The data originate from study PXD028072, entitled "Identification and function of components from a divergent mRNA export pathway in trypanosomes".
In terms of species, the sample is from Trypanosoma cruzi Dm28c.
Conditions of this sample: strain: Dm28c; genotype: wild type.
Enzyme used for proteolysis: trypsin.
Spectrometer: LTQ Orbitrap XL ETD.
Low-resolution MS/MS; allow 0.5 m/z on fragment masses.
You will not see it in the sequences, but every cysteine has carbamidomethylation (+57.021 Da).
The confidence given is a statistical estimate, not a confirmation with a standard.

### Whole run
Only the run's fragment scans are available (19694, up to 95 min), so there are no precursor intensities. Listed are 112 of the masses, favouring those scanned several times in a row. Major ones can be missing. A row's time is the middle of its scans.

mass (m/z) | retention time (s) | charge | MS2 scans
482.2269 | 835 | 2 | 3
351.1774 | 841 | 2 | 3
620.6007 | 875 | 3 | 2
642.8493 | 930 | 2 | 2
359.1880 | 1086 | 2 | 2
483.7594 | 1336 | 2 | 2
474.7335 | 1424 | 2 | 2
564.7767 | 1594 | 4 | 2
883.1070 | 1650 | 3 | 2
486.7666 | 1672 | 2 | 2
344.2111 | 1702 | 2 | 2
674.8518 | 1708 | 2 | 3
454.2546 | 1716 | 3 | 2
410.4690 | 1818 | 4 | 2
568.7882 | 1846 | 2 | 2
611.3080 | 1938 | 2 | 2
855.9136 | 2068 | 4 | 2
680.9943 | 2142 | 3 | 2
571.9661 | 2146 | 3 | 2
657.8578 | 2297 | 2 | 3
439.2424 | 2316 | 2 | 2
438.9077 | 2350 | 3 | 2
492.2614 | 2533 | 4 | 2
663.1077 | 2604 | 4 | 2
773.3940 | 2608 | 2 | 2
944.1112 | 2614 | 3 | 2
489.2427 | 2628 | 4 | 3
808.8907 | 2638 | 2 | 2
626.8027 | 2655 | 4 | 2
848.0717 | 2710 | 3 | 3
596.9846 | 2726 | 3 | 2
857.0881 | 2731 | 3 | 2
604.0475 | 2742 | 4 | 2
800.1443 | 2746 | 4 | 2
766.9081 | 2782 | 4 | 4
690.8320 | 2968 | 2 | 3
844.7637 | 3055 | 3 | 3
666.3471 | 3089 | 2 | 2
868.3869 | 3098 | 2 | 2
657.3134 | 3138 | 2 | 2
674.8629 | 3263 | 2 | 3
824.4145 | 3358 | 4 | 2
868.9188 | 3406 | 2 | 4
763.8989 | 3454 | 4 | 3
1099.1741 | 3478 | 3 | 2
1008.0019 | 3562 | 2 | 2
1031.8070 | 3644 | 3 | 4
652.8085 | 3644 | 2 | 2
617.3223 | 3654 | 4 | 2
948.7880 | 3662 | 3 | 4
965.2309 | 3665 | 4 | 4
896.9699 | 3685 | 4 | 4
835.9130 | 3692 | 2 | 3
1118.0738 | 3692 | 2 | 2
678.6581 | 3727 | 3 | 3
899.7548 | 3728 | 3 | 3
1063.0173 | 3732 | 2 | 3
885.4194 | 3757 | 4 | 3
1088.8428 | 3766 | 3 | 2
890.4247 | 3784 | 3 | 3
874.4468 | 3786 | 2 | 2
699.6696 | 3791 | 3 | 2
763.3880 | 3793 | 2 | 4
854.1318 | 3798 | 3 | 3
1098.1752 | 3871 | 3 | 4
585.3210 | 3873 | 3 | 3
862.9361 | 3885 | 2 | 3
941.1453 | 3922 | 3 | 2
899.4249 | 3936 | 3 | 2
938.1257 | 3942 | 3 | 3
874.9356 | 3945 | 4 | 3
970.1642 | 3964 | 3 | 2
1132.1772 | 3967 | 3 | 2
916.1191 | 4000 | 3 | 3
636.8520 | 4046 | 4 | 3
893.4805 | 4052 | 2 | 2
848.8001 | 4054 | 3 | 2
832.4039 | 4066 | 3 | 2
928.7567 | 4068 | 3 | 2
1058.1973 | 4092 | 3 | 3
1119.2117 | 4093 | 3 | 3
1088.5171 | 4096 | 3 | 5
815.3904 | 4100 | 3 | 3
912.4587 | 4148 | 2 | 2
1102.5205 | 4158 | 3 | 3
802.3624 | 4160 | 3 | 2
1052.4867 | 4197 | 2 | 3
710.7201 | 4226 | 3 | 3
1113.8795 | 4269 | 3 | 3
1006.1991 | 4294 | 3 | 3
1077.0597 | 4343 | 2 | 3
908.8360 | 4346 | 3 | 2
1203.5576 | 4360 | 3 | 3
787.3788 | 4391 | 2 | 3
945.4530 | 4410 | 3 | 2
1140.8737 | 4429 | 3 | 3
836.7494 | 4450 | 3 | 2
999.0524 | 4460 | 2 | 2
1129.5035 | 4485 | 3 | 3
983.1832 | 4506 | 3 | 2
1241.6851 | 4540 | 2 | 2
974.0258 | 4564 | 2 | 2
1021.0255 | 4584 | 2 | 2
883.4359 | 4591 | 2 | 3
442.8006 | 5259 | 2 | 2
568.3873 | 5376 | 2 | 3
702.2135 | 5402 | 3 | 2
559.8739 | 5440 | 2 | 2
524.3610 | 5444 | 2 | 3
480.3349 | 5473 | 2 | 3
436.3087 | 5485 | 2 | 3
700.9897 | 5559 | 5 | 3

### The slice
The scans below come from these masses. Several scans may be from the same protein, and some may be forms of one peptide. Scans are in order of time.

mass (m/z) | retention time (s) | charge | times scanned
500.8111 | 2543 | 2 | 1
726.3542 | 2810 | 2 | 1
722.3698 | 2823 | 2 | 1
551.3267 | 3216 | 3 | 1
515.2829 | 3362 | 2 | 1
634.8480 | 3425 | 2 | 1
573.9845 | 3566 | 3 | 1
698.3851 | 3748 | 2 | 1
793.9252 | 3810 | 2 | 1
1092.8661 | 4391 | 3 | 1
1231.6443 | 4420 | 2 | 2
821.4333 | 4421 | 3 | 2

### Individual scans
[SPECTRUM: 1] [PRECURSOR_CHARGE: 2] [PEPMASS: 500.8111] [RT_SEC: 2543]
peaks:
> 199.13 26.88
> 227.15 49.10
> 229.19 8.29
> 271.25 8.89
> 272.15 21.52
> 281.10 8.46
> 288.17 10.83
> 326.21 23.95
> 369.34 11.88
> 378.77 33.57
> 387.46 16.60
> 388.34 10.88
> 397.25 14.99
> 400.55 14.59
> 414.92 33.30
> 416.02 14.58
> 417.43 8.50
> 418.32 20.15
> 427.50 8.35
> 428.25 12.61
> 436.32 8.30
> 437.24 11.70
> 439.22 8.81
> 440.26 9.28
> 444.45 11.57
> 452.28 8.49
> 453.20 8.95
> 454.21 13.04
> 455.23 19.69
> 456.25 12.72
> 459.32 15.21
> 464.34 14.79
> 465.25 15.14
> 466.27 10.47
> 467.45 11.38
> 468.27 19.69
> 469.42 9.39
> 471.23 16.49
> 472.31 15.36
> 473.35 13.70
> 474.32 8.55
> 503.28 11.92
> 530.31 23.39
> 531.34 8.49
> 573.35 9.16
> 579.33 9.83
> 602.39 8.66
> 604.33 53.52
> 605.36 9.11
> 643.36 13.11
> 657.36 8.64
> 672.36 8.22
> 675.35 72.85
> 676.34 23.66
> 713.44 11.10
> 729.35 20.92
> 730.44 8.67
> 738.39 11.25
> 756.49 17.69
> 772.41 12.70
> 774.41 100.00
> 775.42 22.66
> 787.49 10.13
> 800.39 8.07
What each peak is: y2 +LR at 288.17 | y4 +SQ at 503.28 | y5 +T at 604.33 | y6 +A at 675.35 | y7 +V at 774.41 | b2 +LL at 227.15 | b3 +V at 326.21 | b4 +A at 397.25 | b7 +TSQ at 713.44 | y6-H2O at 657.36 | y7-H2O²⁺ at 378.77 | a2 at 199.13 | y5+i at 605.36 | y6+i at 676.34 | y7+i at 775.42
Match: LLVATSQLR
How sure: 99%
From: ATP-dependent DEAD/H RNA helicase (TCDM_00363, V5DU12)

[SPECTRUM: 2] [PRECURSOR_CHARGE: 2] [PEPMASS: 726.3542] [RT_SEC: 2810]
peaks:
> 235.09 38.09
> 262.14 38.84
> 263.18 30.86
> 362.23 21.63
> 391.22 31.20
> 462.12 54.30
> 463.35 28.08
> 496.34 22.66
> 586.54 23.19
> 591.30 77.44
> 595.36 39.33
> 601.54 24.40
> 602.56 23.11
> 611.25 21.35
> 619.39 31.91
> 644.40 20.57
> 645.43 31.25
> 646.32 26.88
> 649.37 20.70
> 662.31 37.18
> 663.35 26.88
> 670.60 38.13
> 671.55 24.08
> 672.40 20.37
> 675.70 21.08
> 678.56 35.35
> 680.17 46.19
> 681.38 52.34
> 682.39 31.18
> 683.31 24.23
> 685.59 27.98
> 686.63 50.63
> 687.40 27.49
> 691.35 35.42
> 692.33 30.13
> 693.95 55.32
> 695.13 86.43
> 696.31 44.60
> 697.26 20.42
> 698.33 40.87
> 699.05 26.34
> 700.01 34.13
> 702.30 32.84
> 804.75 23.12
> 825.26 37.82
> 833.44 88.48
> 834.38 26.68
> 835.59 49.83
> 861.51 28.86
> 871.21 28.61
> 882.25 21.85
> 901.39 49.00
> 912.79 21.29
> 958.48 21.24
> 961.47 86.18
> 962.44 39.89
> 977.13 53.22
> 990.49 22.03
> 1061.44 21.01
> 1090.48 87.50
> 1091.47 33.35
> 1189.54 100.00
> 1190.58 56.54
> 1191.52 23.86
What each peak is: y2 +SR at 262.14 | y3 +E at 391.22 | y4 +A at 462.12 | y5 +E at 591.30 | y7 +LE at 833.44 | y8 +Q at 961.47 | y9 +E at 1090.48 | y10 +V at 1189.54 | y10²⁺ at 595.36 | b3 +YVV at 362.23 | b5 +EQ at 619.39 | b7 +LE at 861.51 | b8 +E at 990.49 | b9 +A at 1061.44 | a2 at 235.09 | y7+i at 834.38 | y8+i at 962.44 | y9+i at 1091.47
Match: YVVEQLEEAESR
How sure: 99%
From: ATP-dependent DEAD/H RNA helicase (TCDM_00363, V5DU12)

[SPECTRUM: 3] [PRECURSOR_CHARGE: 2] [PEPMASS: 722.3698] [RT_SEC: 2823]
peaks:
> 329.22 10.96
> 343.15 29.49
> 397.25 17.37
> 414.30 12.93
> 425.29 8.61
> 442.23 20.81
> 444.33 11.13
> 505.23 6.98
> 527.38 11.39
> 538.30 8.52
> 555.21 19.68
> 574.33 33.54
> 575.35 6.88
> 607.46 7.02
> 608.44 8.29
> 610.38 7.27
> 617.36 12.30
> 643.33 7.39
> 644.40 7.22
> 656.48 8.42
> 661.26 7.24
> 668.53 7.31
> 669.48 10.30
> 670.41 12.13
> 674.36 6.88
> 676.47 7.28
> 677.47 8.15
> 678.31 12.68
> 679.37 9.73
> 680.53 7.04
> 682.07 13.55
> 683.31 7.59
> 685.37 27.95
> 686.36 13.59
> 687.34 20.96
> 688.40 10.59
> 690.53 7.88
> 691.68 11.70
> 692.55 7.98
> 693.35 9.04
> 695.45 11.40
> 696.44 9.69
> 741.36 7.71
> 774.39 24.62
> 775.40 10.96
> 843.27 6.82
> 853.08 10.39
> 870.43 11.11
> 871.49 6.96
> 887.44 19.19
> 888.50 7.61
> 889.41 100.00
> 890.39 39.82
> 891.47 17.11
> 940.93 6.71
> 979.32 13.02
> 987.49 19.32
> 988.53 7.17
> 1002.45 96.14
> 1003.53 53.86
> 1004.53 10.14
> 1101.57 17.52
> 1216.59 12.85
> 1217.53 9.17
What each peak is: y6 at 574.33 | y8 +AE at 774.39 | y9 +D at 889.41 | y10 +I at 1002.45 | y11 +V at 1101.57 | y12 +D at 1216.59 | b3 +LND at 343.15 | b4 +V at 442.23 | b5 +I at 555.21 | b6 +D at 670.41 | b7 +A at 741.36 | b8 +E at 870.43 | y7-H2O at 685.37 | b4-NH3 at 425.29 | b5-NH3 at 538.30 | a4 at 414.30 | a5 at 527.38 | y6+i at 575.35 | y8+i at 775.40 | y9+i at 890.39 | y10+i at 1003.53 | y12+i at 1217.53
Match: LNDVIDAEGDAIAK
How sure: 99%
From: ATP-dependent DEAD/H RNA helicase (TCDM_00363, V5DU12)

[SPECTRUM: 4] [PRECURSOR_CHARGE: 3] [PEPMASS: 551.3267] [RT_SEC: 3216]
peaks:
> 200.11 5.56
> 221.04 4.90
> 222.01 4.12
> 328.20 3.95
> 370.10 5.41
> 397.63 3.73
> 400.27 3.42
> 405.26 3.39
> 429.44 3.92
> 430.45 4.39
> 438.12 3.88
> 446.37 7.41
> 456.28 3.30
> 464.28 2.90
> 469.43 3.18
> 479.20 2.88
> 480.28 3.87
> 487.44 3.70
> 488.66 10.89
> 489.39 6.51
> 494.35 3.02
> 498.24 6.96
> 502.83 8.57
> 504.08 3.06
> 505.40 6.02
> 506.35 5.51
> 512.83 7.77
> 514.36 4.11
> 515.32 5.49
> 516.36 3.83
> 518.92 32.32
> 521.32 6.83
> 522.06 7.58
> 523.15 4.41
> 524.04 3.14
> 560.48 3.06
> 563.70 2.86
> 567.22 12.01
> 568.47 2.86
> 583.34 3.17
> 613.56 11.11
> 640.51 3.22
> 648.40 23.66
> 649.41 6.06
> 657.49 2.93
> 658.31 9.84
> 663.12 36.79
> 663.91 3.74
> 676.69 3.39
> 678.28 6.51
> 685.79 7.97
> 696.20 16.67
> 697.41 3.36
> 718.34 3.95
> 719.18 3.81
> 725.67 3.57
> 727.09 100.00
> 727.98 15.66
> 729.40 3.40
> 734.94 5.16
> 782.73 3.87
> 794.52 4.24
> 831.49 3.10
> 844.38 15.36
What each peak is: y4 at 464.28 | y6 +LA at 648.40 | y11²⁺ at 613.56 | y12²⁺ +V at 663.12 | y13²⁺ +Q at 727.09 | b2 +AQ at 200.11 | b3 +Q at 328.20 | b5 +VR at 583.34 | b7 +PN at 794.52 | b9²⁺ +PI at 502.83 | y6+i at 649.41
Match: AQQVRPNPILAGFLK
How sure: 99%
From: ATP-dependent DEAD/H RNA helicase (TCDM_00363, V5DU12)

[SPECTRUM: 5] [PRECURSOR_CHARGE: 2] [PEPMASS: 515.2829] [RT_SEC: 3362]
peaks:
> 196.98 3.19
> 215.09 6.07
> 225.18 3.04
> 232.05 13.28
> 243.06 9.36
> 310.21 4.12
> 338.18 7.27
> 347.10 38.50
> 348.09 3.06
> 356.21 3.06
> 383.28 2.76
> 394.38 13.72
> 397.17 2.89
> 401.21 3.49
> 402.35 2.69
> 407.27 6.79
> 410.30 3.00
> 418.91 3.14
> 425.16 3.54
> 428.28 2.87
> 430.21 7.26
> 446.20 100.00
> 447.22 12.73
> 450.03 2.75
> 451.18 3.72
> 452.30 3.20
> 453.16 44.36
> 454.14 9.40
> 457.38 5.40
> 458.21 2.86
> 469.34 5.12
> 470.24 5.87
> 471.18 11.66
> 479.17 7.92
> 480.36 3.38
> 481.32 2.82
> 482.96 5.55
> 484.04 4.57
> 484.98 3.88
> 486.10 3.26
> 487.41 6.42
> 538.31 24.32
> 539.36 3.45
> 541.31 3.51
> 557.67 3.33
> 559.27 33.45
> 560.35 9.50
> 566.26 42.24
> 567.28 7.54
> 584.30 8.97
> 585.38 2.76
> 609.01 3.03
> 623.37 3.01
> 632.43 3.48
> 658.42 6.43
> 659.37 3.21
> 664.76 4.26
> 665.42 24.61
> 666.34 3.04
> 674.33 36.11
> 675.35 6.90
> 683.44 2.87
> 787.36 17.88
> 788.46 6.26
What each peak is: y2 +GR at 232.05 | y3 +D at 347.10 | y4 +V at 446.20 | y5 +I at 559.27 | y6 +D at 674.33 | y7 +L at 787.36 | y7²⁺ at 394.38 | b2 +EL at 243.06 | b3 +L at 356.21 | b4 +D at 471.18 | b5 +I at 584.30 | b6 +V at 683.44 | y5-H2O at 541.31 | b3-H2O at 338.18 | b4-H2O at 453.16 | b5-H2O at 566.26 | b6-H2O at 665.42 | y4+i at 447.22 | b4-H2O+i at 454.14 | y5+i at 560.35 | b5-H2O+i at 567.28 | b5+i at 585.38 | b6-H2O+i at 666.34 | y6+i at 675.35 | y7+i at 788.46
Match: ELLDIVDGR
How sure: 99%
From: ATP-dependent DEAD/H RNA helicase (TCDM_00363, V5DU12)

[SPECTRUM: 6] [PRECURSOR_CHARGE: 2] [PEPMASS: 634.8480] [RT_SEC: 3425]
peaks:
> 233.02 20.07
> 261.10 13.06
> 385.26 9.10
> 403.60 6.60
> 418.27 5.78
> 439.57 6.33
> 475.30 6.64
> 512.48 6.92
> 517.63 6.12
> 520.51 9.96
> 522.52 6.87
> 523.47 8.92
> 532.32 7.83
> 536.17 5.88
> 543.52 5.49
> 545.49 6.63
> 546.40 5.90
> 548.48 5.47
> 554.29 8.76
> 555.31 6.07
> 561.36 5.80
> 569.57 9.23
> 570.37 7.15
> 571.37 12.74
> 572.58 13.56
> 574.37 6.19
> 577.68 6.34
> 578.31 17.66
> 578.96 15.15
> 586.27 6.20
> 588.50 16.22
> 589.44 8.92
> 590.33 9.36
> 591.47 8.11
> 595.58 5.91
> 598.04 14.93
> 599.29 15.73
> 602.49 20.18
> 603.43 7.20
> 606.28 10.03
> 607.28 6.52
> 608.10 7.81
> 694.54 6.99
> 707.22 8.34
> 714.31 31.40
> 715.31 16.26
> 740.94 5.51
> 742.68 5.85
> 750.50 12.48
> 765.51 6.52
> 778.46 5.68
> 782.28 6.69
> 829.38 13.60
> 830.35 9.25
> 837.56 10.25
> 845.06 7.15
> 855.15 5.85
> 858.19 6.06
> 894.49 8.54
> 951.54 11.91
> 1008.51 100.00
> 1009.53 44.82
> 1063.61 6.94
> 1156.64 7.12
What each peak is: y4 at 520.51 | y6 +TE at 750.50 | y7 +S at 837.56 | y8 +G at 894.49 | y9 +G at 951.54 | y10 +G at 1008.51 | y11²⁺ +F at 578.31 | b2 +IF at 261.10 | y11-H2O²⁺ at 569.57
Match: IFGGGSTEFLLK
How sure: 99%
From: ATP-dependent DEAD/H RNA helicase (TCDM_00363, V5DU12)

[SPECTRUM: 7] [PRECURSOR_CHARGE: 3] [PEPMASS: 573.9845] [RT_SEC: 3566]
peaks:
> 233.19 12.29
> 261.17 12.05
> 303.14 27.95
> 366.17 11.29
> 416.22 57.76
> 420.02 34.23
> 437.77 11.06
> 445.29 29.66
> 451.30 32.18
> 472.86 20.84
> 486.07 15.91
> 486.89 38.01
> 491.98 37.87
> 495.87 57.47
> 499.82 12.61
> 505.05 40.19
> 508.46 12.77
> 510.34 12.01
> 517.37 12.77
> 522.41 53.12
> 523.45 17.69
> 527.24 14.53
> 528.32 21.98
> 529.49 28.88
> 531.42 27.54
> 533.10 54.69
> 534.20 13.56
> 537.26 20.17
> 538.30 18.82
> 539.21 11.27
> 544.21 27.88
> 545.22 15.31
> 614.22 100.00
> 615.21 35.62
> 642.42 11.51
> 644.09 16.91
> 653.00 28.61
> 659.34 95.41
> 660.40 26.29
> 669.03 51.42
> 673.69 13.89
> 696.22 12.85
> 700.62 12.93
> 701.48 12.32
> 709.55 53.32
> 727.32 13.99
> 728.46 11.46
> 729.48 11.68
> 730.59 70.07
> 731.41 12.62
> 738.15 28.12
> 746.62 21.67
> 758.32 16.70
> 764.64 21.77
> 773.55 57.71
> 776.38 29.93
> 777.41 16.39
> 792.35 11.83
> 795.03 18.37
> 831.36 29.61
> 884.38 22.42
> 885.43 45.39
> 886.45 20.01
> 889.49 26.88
What each peak is: y2 +QR at 303.14 | y3 +L at 416.22 | y4 +Q at 544.21 | y5 +D at 659.34 | y7 +TA at 831.36 | y8²⁺ +L at 472.86 | y9²⁺ +I at 529.49 | y13²⁺ at 746.62 | b3 +DLH at 366.17 | b7 at 776.38 | b8 +L at 889.49 | b8²⁺ at 445.29 | b9²⁺ +T at 495.87 | b10²⁺ +A at 531.42 | b12²⁺ +DQ at 653.00 | b13²⁺ +L at 709.55 | b14²⁺ +Q at 773.55 | y4-NH3 at 527.24 | b9-H2O²⁺ at 486.89 | b10-H2O²⁺ at 522.41 | y5+i at 660.40 | b7+i at 777.41
Match: DLHPLSILTADQLQR
How sure: 99%
From: ATP-dependent DEAD/H RNA helicase (TCDM_00363, V5DU12)

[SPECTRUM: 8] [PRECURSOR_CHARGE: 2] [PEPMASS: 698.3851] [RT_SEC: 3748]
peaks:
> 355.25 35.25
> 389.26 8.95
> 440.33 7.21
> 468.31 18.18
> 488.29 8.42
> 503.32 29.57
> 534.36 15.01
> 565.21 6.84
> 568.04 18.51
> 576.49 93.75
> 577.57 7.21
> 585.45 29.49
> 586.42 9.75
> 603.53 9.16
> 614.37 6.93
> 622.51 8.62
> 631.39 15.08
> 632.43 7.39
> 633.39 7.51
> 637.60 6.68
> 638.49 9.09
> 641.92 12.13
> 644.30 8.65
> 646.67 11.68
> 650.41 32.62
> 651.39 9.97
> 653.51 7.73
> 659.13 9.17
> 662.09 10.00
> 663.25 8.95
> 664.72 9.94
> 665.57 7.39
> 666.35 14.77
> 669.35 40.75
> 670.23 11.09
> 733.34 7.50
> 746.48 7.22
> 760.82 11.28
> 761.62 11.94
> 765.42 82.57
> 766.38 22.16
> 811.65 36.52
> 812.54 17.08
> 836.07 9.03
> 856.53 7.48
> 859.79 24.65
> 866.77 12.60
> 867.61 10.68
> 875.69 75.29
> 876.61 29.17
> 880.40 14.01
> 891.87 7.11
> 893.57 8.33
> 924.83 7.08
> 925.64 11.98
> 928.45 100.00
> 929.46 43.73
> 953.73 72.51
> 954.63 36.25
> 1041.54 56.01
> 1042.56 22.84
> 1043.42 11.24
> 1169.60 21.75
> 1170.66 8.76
What each peak is: y3 +TLR at 389.26 | y4 +N at 503.32 | y5 +F at 650.41 | y6 +D at 765.42 | y7 +Y at 928.45 | y8 +L at 1041.54 | y9 +Q at 1169.60 | y9²⁺ at 585.45 | y10²⁺ +L at 641.92 | b3 +LLQ at 355.25 | b4 +L at 468.31 | b5 +Y at 631.39 | b6 +D at 746.48 | b7 +F at 893.57 | b5-NH3 at 614.37 | a4 at 440.33 | y5+i at 651.39 | y6+i at 766.38 | y7+i at 929.46 | y8+i at 1042.56 | y9+i at 1170.66
Match: LLQLYDFNTLR
How sure: 99%
From: ATP-dependent DEAD/H RNA helicase (TCDM_00363, V5DU12)

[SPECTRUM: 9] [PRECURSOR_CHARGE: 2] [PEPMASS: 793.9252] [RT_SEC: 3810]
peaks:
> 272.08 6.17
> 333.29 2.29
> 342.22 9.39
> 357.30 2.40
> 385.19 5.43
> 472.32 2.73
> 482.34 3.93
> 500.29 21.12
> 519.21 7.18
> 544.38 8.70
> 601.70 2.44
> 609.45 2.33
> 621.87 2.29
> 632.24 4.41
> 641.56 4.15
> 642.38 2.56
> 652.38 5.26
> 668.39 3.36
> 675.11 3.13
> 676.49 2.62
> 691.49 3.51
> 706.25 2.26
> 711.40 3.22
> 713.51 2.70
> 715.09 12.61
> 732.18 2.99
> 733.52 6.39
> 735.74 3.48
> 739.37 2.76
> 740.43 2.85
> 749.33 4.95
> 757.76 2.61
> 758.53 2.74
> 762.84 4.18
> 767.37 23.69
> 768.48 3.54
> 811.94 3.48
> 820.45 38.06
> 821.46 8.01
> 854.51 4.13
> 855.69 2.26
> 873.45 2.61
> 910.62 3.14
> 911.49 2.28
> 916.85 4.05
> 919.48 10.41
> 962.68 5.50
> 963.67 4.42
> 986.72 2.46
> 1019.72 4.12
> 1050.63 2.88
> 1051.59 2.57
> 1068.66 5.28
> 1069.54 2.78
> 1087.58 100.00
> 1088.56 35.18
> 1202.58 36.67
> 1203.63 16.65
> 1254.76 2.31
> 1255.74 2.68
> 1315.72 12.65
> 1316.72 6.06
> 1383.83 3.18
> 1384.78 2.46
What each peak is: y3 +EGK at 333.29 | y4 +W at 519.21 | y5 +L at 632.24 | y6 +T at 733.52 | y7 +S at 820.45 | y8 +V at 919.48 | y10 +PA at 1087.58 | y10²⁺ at 544.38 | y11 +D at 1202.58 | y12 +L at 1315.72 | y13²⁺ +L at 715.09 | b3 +SAL at 272.08 | b4 +L at 385.19 | b5 +D at 500.29 | b7 +PA at 668.39 | b8 +V at 767.37 | b9 +S at 854.51 | b11 +TL at 1068.66 | b12 +W at 1254.76 | b13 +E at 1383.83 | b5-H2O at 482.34 | b8-H2O at 749.33 | b11-H2O at 1050.63 | a4 at 357.30 | a5 at 472.32 | b8+i at 768.48 | y7+i at 821.46 | b9+i at 855.69 | y10+i at 1088.56 | y11+i at 1203.63 | y12+i at 1316.72 | b13+i at 1384.78
Match: SALLDPAVSTLWEGK
How sure: 99%
From: ATP-dependent DEAD/H RNA helicase (TCDM_00363, V5DU12)

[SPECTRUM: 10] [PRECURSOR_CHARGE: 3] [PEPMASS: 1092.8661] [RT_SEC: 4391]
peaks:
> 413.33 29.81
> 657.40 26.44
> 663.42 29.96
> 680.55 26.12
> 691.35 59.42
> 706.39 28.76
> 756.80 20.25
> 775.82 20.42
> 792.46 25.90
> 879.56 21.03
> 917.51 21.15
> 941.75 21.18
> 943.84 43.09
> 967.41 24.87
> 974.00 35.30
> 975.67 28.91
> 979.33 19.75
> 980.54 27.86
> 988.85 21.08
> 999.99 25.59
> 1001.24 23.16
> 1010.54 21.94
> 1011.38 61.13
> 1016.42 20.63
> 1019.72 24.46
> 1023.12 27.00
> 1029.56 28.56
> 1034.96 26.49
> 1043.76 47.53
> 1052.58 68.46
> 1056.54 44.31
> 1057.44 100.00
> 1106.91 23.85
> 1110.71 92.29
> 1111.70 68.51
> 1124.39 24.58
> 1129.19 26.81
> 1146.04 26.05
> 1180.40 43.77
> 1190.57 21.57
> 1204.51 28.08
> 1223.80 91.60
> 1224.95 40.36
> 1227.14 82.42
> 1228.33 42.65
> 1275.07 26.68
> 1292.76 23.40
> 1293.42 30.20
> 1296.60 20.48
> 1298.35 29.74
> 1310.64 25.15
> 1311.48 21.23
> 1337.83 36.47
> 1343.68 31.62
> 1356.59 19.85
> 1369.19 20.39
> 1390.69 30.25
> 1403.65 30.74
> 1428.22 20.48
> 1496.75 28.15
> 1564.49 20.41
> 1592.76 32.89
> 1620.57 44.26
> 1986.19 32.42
What each peak is: no ion series assigned
Match: no reliable match

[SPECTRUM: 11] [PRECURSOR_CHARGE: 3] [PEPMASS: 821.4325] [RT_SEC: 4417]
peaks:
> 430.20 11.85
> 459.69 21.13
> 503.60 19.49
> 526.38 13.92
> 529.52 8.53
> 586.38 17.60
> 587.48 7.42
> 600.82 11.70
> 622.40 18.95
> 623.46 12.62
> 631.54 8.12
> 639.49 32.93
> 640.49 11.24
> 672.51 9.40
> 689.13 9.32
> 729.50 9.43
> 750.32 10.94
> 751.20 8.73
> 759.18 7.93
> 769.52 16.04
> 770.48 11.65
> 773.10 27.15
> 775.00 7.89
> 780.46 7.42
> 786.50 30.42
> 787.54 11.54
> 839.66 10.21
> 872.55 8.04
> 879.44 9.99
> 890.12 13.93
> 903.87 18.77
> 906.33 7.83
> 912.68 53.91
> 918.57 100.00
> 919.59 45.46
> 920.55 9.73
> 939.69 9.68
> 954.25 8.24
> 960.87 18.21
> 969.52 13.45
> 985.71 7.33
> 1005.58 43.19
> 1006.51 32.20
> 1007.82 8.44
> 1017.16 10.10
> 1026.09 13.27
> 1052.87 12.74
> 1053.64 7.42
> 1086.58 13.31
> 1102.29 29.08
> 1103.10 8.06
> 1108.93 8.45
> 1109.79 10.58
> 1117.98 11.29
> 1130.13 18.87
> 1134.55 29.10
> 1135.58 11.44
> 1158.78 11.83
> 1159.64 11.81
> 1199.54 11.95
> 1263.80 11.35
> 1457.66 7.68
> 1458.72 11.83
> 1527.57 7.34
What each peak is: y4 at 430.20 | y5 +V at 529.52 | y8 +PYE at 918.57 | y9 +S at 1005.58 | y10 +E at 1134.55 | y11 +E at 1263.80 | y12²⁺ +L at 689.13 | y16²⁺ at 912.68 | y20²⁺ at 1117.98 | b5 at 526.38 | b6 +L at 639.49 | b7 +F at 786.50 | b10 +GDQ at 1086.58 | b11 +L at 1199.54 | b11²⁺ at 600.82 | b13 +EE at 1457.66 | b13²⁺ at 729.50 | b14²⁺ +S at 773.10 | b19²⁺ at 1052.87 | b20²⁺ +V at 1102.29 | b21²⁺ +L at 1158.78 | b6-NH3 at 622.40 | b7-NH3 at 769.52 | b7+i at 787.54 | y8+i at 919.59 | y9+i at 1006.51 | y10+i at 1135.58
Match: NIGQLLFGDQLEESPYEVAVLK
How sure: 99%
From: Transmembrane 9 superfamily member (TCDM_06297, V5BCD5)

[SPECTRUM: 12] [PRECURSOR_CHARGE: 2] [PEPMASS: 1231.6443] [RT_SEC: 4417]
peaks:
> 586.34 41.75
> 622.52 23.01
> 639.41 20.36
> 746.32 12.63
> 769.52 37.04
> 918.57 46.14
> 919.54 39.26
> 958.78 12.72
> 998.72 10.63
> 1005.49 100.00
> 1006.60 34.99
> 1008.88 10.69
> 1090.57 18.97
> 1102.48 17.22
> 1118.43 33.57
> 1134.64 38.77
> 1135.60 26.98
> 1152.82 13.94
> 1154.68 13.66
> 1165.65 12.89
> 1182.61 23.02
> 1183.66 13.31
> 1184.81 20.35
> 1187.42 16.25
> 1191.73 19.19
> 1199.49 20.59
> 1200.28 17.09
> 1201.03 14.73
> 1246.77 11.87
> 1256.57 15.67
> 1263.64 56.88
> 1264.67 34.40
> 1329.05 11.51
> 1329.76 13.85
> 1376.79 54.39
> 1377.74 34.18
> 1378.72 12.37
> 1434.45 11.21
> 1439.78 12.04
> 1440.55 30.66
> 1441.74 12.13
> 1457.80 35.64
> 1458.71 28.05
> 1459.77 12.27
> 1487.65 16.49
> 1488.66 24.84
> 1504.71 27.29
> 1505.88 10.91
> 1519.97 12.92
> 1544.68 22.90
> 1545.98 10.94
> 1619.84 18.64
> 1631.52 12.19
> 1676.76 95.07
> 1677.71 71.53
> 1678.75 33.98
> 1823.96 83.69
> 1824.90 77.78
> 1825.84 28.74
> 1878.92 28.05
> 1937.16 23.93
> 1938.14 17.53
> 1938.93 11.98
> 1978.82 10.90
Same neutral mass as scan 11, in a different charge state and at about the same time. The peaks in common include scan 11's b6, b13, y8, y9, y10, y11 and y20²⁺.
What each peak is: y8 at 918.57 | y9 +S at 1005.49 | y10 +E at 1134.64 | y11 +E at 1263.64 | y12 +L at 1376.79 | y13 +Q at 1504.71 | y14 +D at 1619.84 | y15 +G at 1676.76 | y16 +F at 1823.96 | y17 +L at 1937.16 | y20²⁺ +GQL at 1118.43 | b6 at 639.41 | b13 at 1457.80 | b14 +S at 1544.68 | y21-H2O²⁺ at 1165.65 | b6-NH3 at 622.52 | b7-NH3 at 769.52 | b11-NH3 at 1182.61 | b13-H2O at 1439.78 | y9+i at 1006.60 | y10+i at 1135.60 | b11-NH3+i at 1183.66 | y11+i at 1264.67 | y12+i at 1377.74 | b13+i at 1458.71 | y13+i at 1505.88 | y15+i at 1677.71 | y16+i at 1824.90 | y17+i at 1938.14
Match: NIGQLLFGDQLEESPYEVAVLK
How sure: 99%
From: Transmembrane 9 superfamily member (TCDM_06297, V5BCD5)

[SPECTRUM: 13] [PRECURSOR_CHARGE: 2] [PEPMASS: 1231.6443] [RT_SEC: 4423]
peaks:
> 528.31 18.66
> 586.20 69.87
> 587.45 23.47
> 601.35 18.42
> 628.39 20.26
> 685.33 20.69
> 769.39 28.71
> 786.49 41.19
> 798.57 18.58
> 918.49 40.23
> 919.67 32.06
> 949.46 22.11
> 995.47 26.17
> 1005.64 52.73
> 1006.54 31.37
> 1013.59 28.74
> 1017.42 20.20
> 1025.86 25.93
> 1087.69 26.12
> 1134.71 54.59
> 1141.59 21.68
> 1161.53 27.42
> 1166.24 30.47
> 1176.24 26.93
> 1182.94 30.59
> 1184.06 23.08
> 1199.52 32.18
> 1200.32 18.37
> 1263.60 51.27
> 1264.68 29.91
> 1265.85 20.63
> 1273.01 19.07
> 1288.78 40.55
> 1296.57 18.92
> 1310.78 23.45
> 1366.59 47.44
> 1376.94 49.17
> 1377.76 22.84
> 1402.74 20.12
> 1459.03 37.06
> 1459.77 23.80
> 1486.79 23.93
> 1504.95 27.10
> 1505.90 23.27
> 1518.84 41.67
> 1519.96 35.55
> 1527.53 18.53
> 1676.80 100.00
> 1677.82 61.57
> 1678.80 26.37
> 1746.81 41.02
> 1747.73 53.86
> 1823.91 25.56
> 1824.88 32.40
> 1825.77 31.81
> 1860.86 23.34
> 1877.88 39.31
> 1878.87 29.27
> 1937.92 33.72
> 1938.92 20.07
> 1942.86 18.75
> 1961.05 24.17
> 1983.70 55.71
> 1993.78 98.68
The same precursor as scan 12 and at about the same time. The peaks in common include scan 12's y8, y9, y10, y11, y12, y13, y15 and y16.
What each peak is: y8 at 918.49 | y9 +S at 1005.64 | y10 +E at 1134.71 | y11 +E at 1263.60 | y12 +L at 1376.94 | y13 +Q at 1504.95 | y15 +GD at 1676.80 | y16 +F at 1823.91 | y18²⁺ +LL at 1025.86 | b7 at 786.49 | b11 at 1199.52 | y13-H2O at 1486.79 | b7-NH3 at 769.39 | b12-H2O at 1310.78 | y9+i at 1006.54 | y11+i at 1264.68 | y12+i at 1377.76 | y13+i at 1505.90 | y15+i at 1677.82 | y16+i at 1824.88
Match: NIGQLLFGDQLEESPYEVAVLK
How sure: 90%
From: Transmembrane 9 superfamily member (TCDM_06297, V5BCD5)

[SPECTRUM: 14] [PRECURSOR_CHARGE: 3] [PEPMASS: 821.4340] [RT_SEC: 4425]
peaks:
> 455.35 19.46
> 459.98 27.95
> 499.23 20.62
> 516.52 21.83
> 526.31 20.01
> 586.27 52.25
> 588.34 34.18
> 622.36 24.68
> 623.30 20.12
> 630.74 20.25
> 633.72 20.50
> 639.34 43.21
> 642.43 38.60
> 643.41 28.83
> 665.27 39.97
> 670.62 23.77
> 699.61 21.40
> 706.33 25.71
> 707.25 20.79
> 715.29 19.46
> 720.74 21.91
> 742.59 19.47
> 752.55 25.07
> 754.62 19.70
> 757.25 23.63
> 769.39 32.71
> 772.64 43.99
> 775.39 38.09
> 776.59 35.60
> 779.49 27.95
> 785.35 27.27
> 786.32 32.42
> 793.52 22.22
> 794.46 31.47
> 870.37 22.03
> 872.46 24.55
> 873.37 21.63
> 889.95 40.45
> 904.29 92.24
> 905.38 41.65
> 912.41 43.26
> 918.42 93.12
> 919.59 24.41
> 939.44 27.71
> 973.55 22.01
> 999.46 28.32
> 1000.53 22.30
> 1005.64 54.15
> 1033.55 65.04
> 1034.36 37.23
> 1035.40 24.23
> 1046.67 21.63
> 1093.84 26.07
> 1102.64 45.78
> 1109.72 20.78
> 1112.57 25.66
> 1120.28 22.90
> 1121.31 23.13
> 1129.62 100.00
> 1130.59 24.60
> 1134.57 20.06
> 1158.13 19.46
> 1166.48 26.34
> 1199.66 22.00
Same precursor as scan 11 and at about the same time. Shared peaks include that scan's b6, b7, b11, b14²⁺, y8, y9, y10 and y16²⁺.
What each peak is: y8 at 918.42 | y9 +S at 1005.64 | y10 +E at 1134.57 | y16²⁺ at 912.41 | b5 at 526.31 | b6 +L at 639.34 | b7 +F at 786.32 | b11 at 1199.66 | b12²⁺ +E at 665.27 | b14²⁺ +ES at 772.64 | b6-NH3 at 622.36 | y8+i at 919.59
Match: NIGQLLFGDQLEESPYEVAVLK
How sure: 90%
From: Transmembrane 9 superfamily member (TCDM_06297, V5BCD5)

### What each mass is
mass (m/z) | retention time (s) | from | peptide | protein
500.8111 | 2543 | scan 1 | LLVATSQLR | ATP-dependent DEAD/H RNA helicase (V5DU12)
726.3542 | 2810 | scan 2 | YVVEQLEEAESR | ATP-dependent DEAD/H RNA helicase (V5DU12)
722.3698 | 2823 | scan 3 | LNDVIDAEGDAIAK | ATP-dependent DEAD/H RNA helicase (V5DU12)
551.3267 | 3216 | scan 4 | AQQVRPNPILAGFLK | ATP-dependent DEAD/H RNA helicase (V5DU12)
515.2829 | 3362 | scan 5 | ELLDIVDGR | ATP-dependent DEAD/H RNA helicase (V5DU12)
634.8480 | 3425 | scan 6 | IFGGGSTEFLLK | ATP-dependent DEAD/H RNA helicase (V5DU12)
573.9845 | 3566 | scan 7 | DLHPLSILTADQLQR | ATP-dependent DEAD/H RNA helicase (V5DU12)
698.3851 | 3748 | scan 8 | LLQLYDFNTLR | ATP-dependent DEAD/H RNA helicase (V5DU12)
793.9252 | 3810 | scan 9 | SALLDPAVSTLWEGK | ATP-dependent DEAD/H RNA helicase (V5DU12)
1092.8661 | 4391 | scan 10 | no label | -
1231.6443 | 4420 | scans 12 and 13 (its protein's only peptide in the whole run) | NIGQLLFGDQLEESPYEVAVLK | Transmembrane 9 superfamily member (V5BCD5) (rests on one peptide)
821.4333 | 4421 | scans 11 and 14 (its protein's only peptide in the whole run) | NIGQLLFGDQLEESPYEVAVLK | Transmembrane 9 superfamily member (V5BCD5) (rests on one peptide)

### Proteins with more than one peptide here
- Scans 1, 2, 3, 4, 5, 6, 7, 8 and 9: 9 peptides of ATP-dependent DEAD/H RNA helicase (TCDM_00363, V5DU12). These scans cover residues 453-467, 607-620, 791-799, 1031-1039, 1263-1277, 1510-1521, 1740-1750, 1893-1907 and 1972-1983 of its 2113 residues.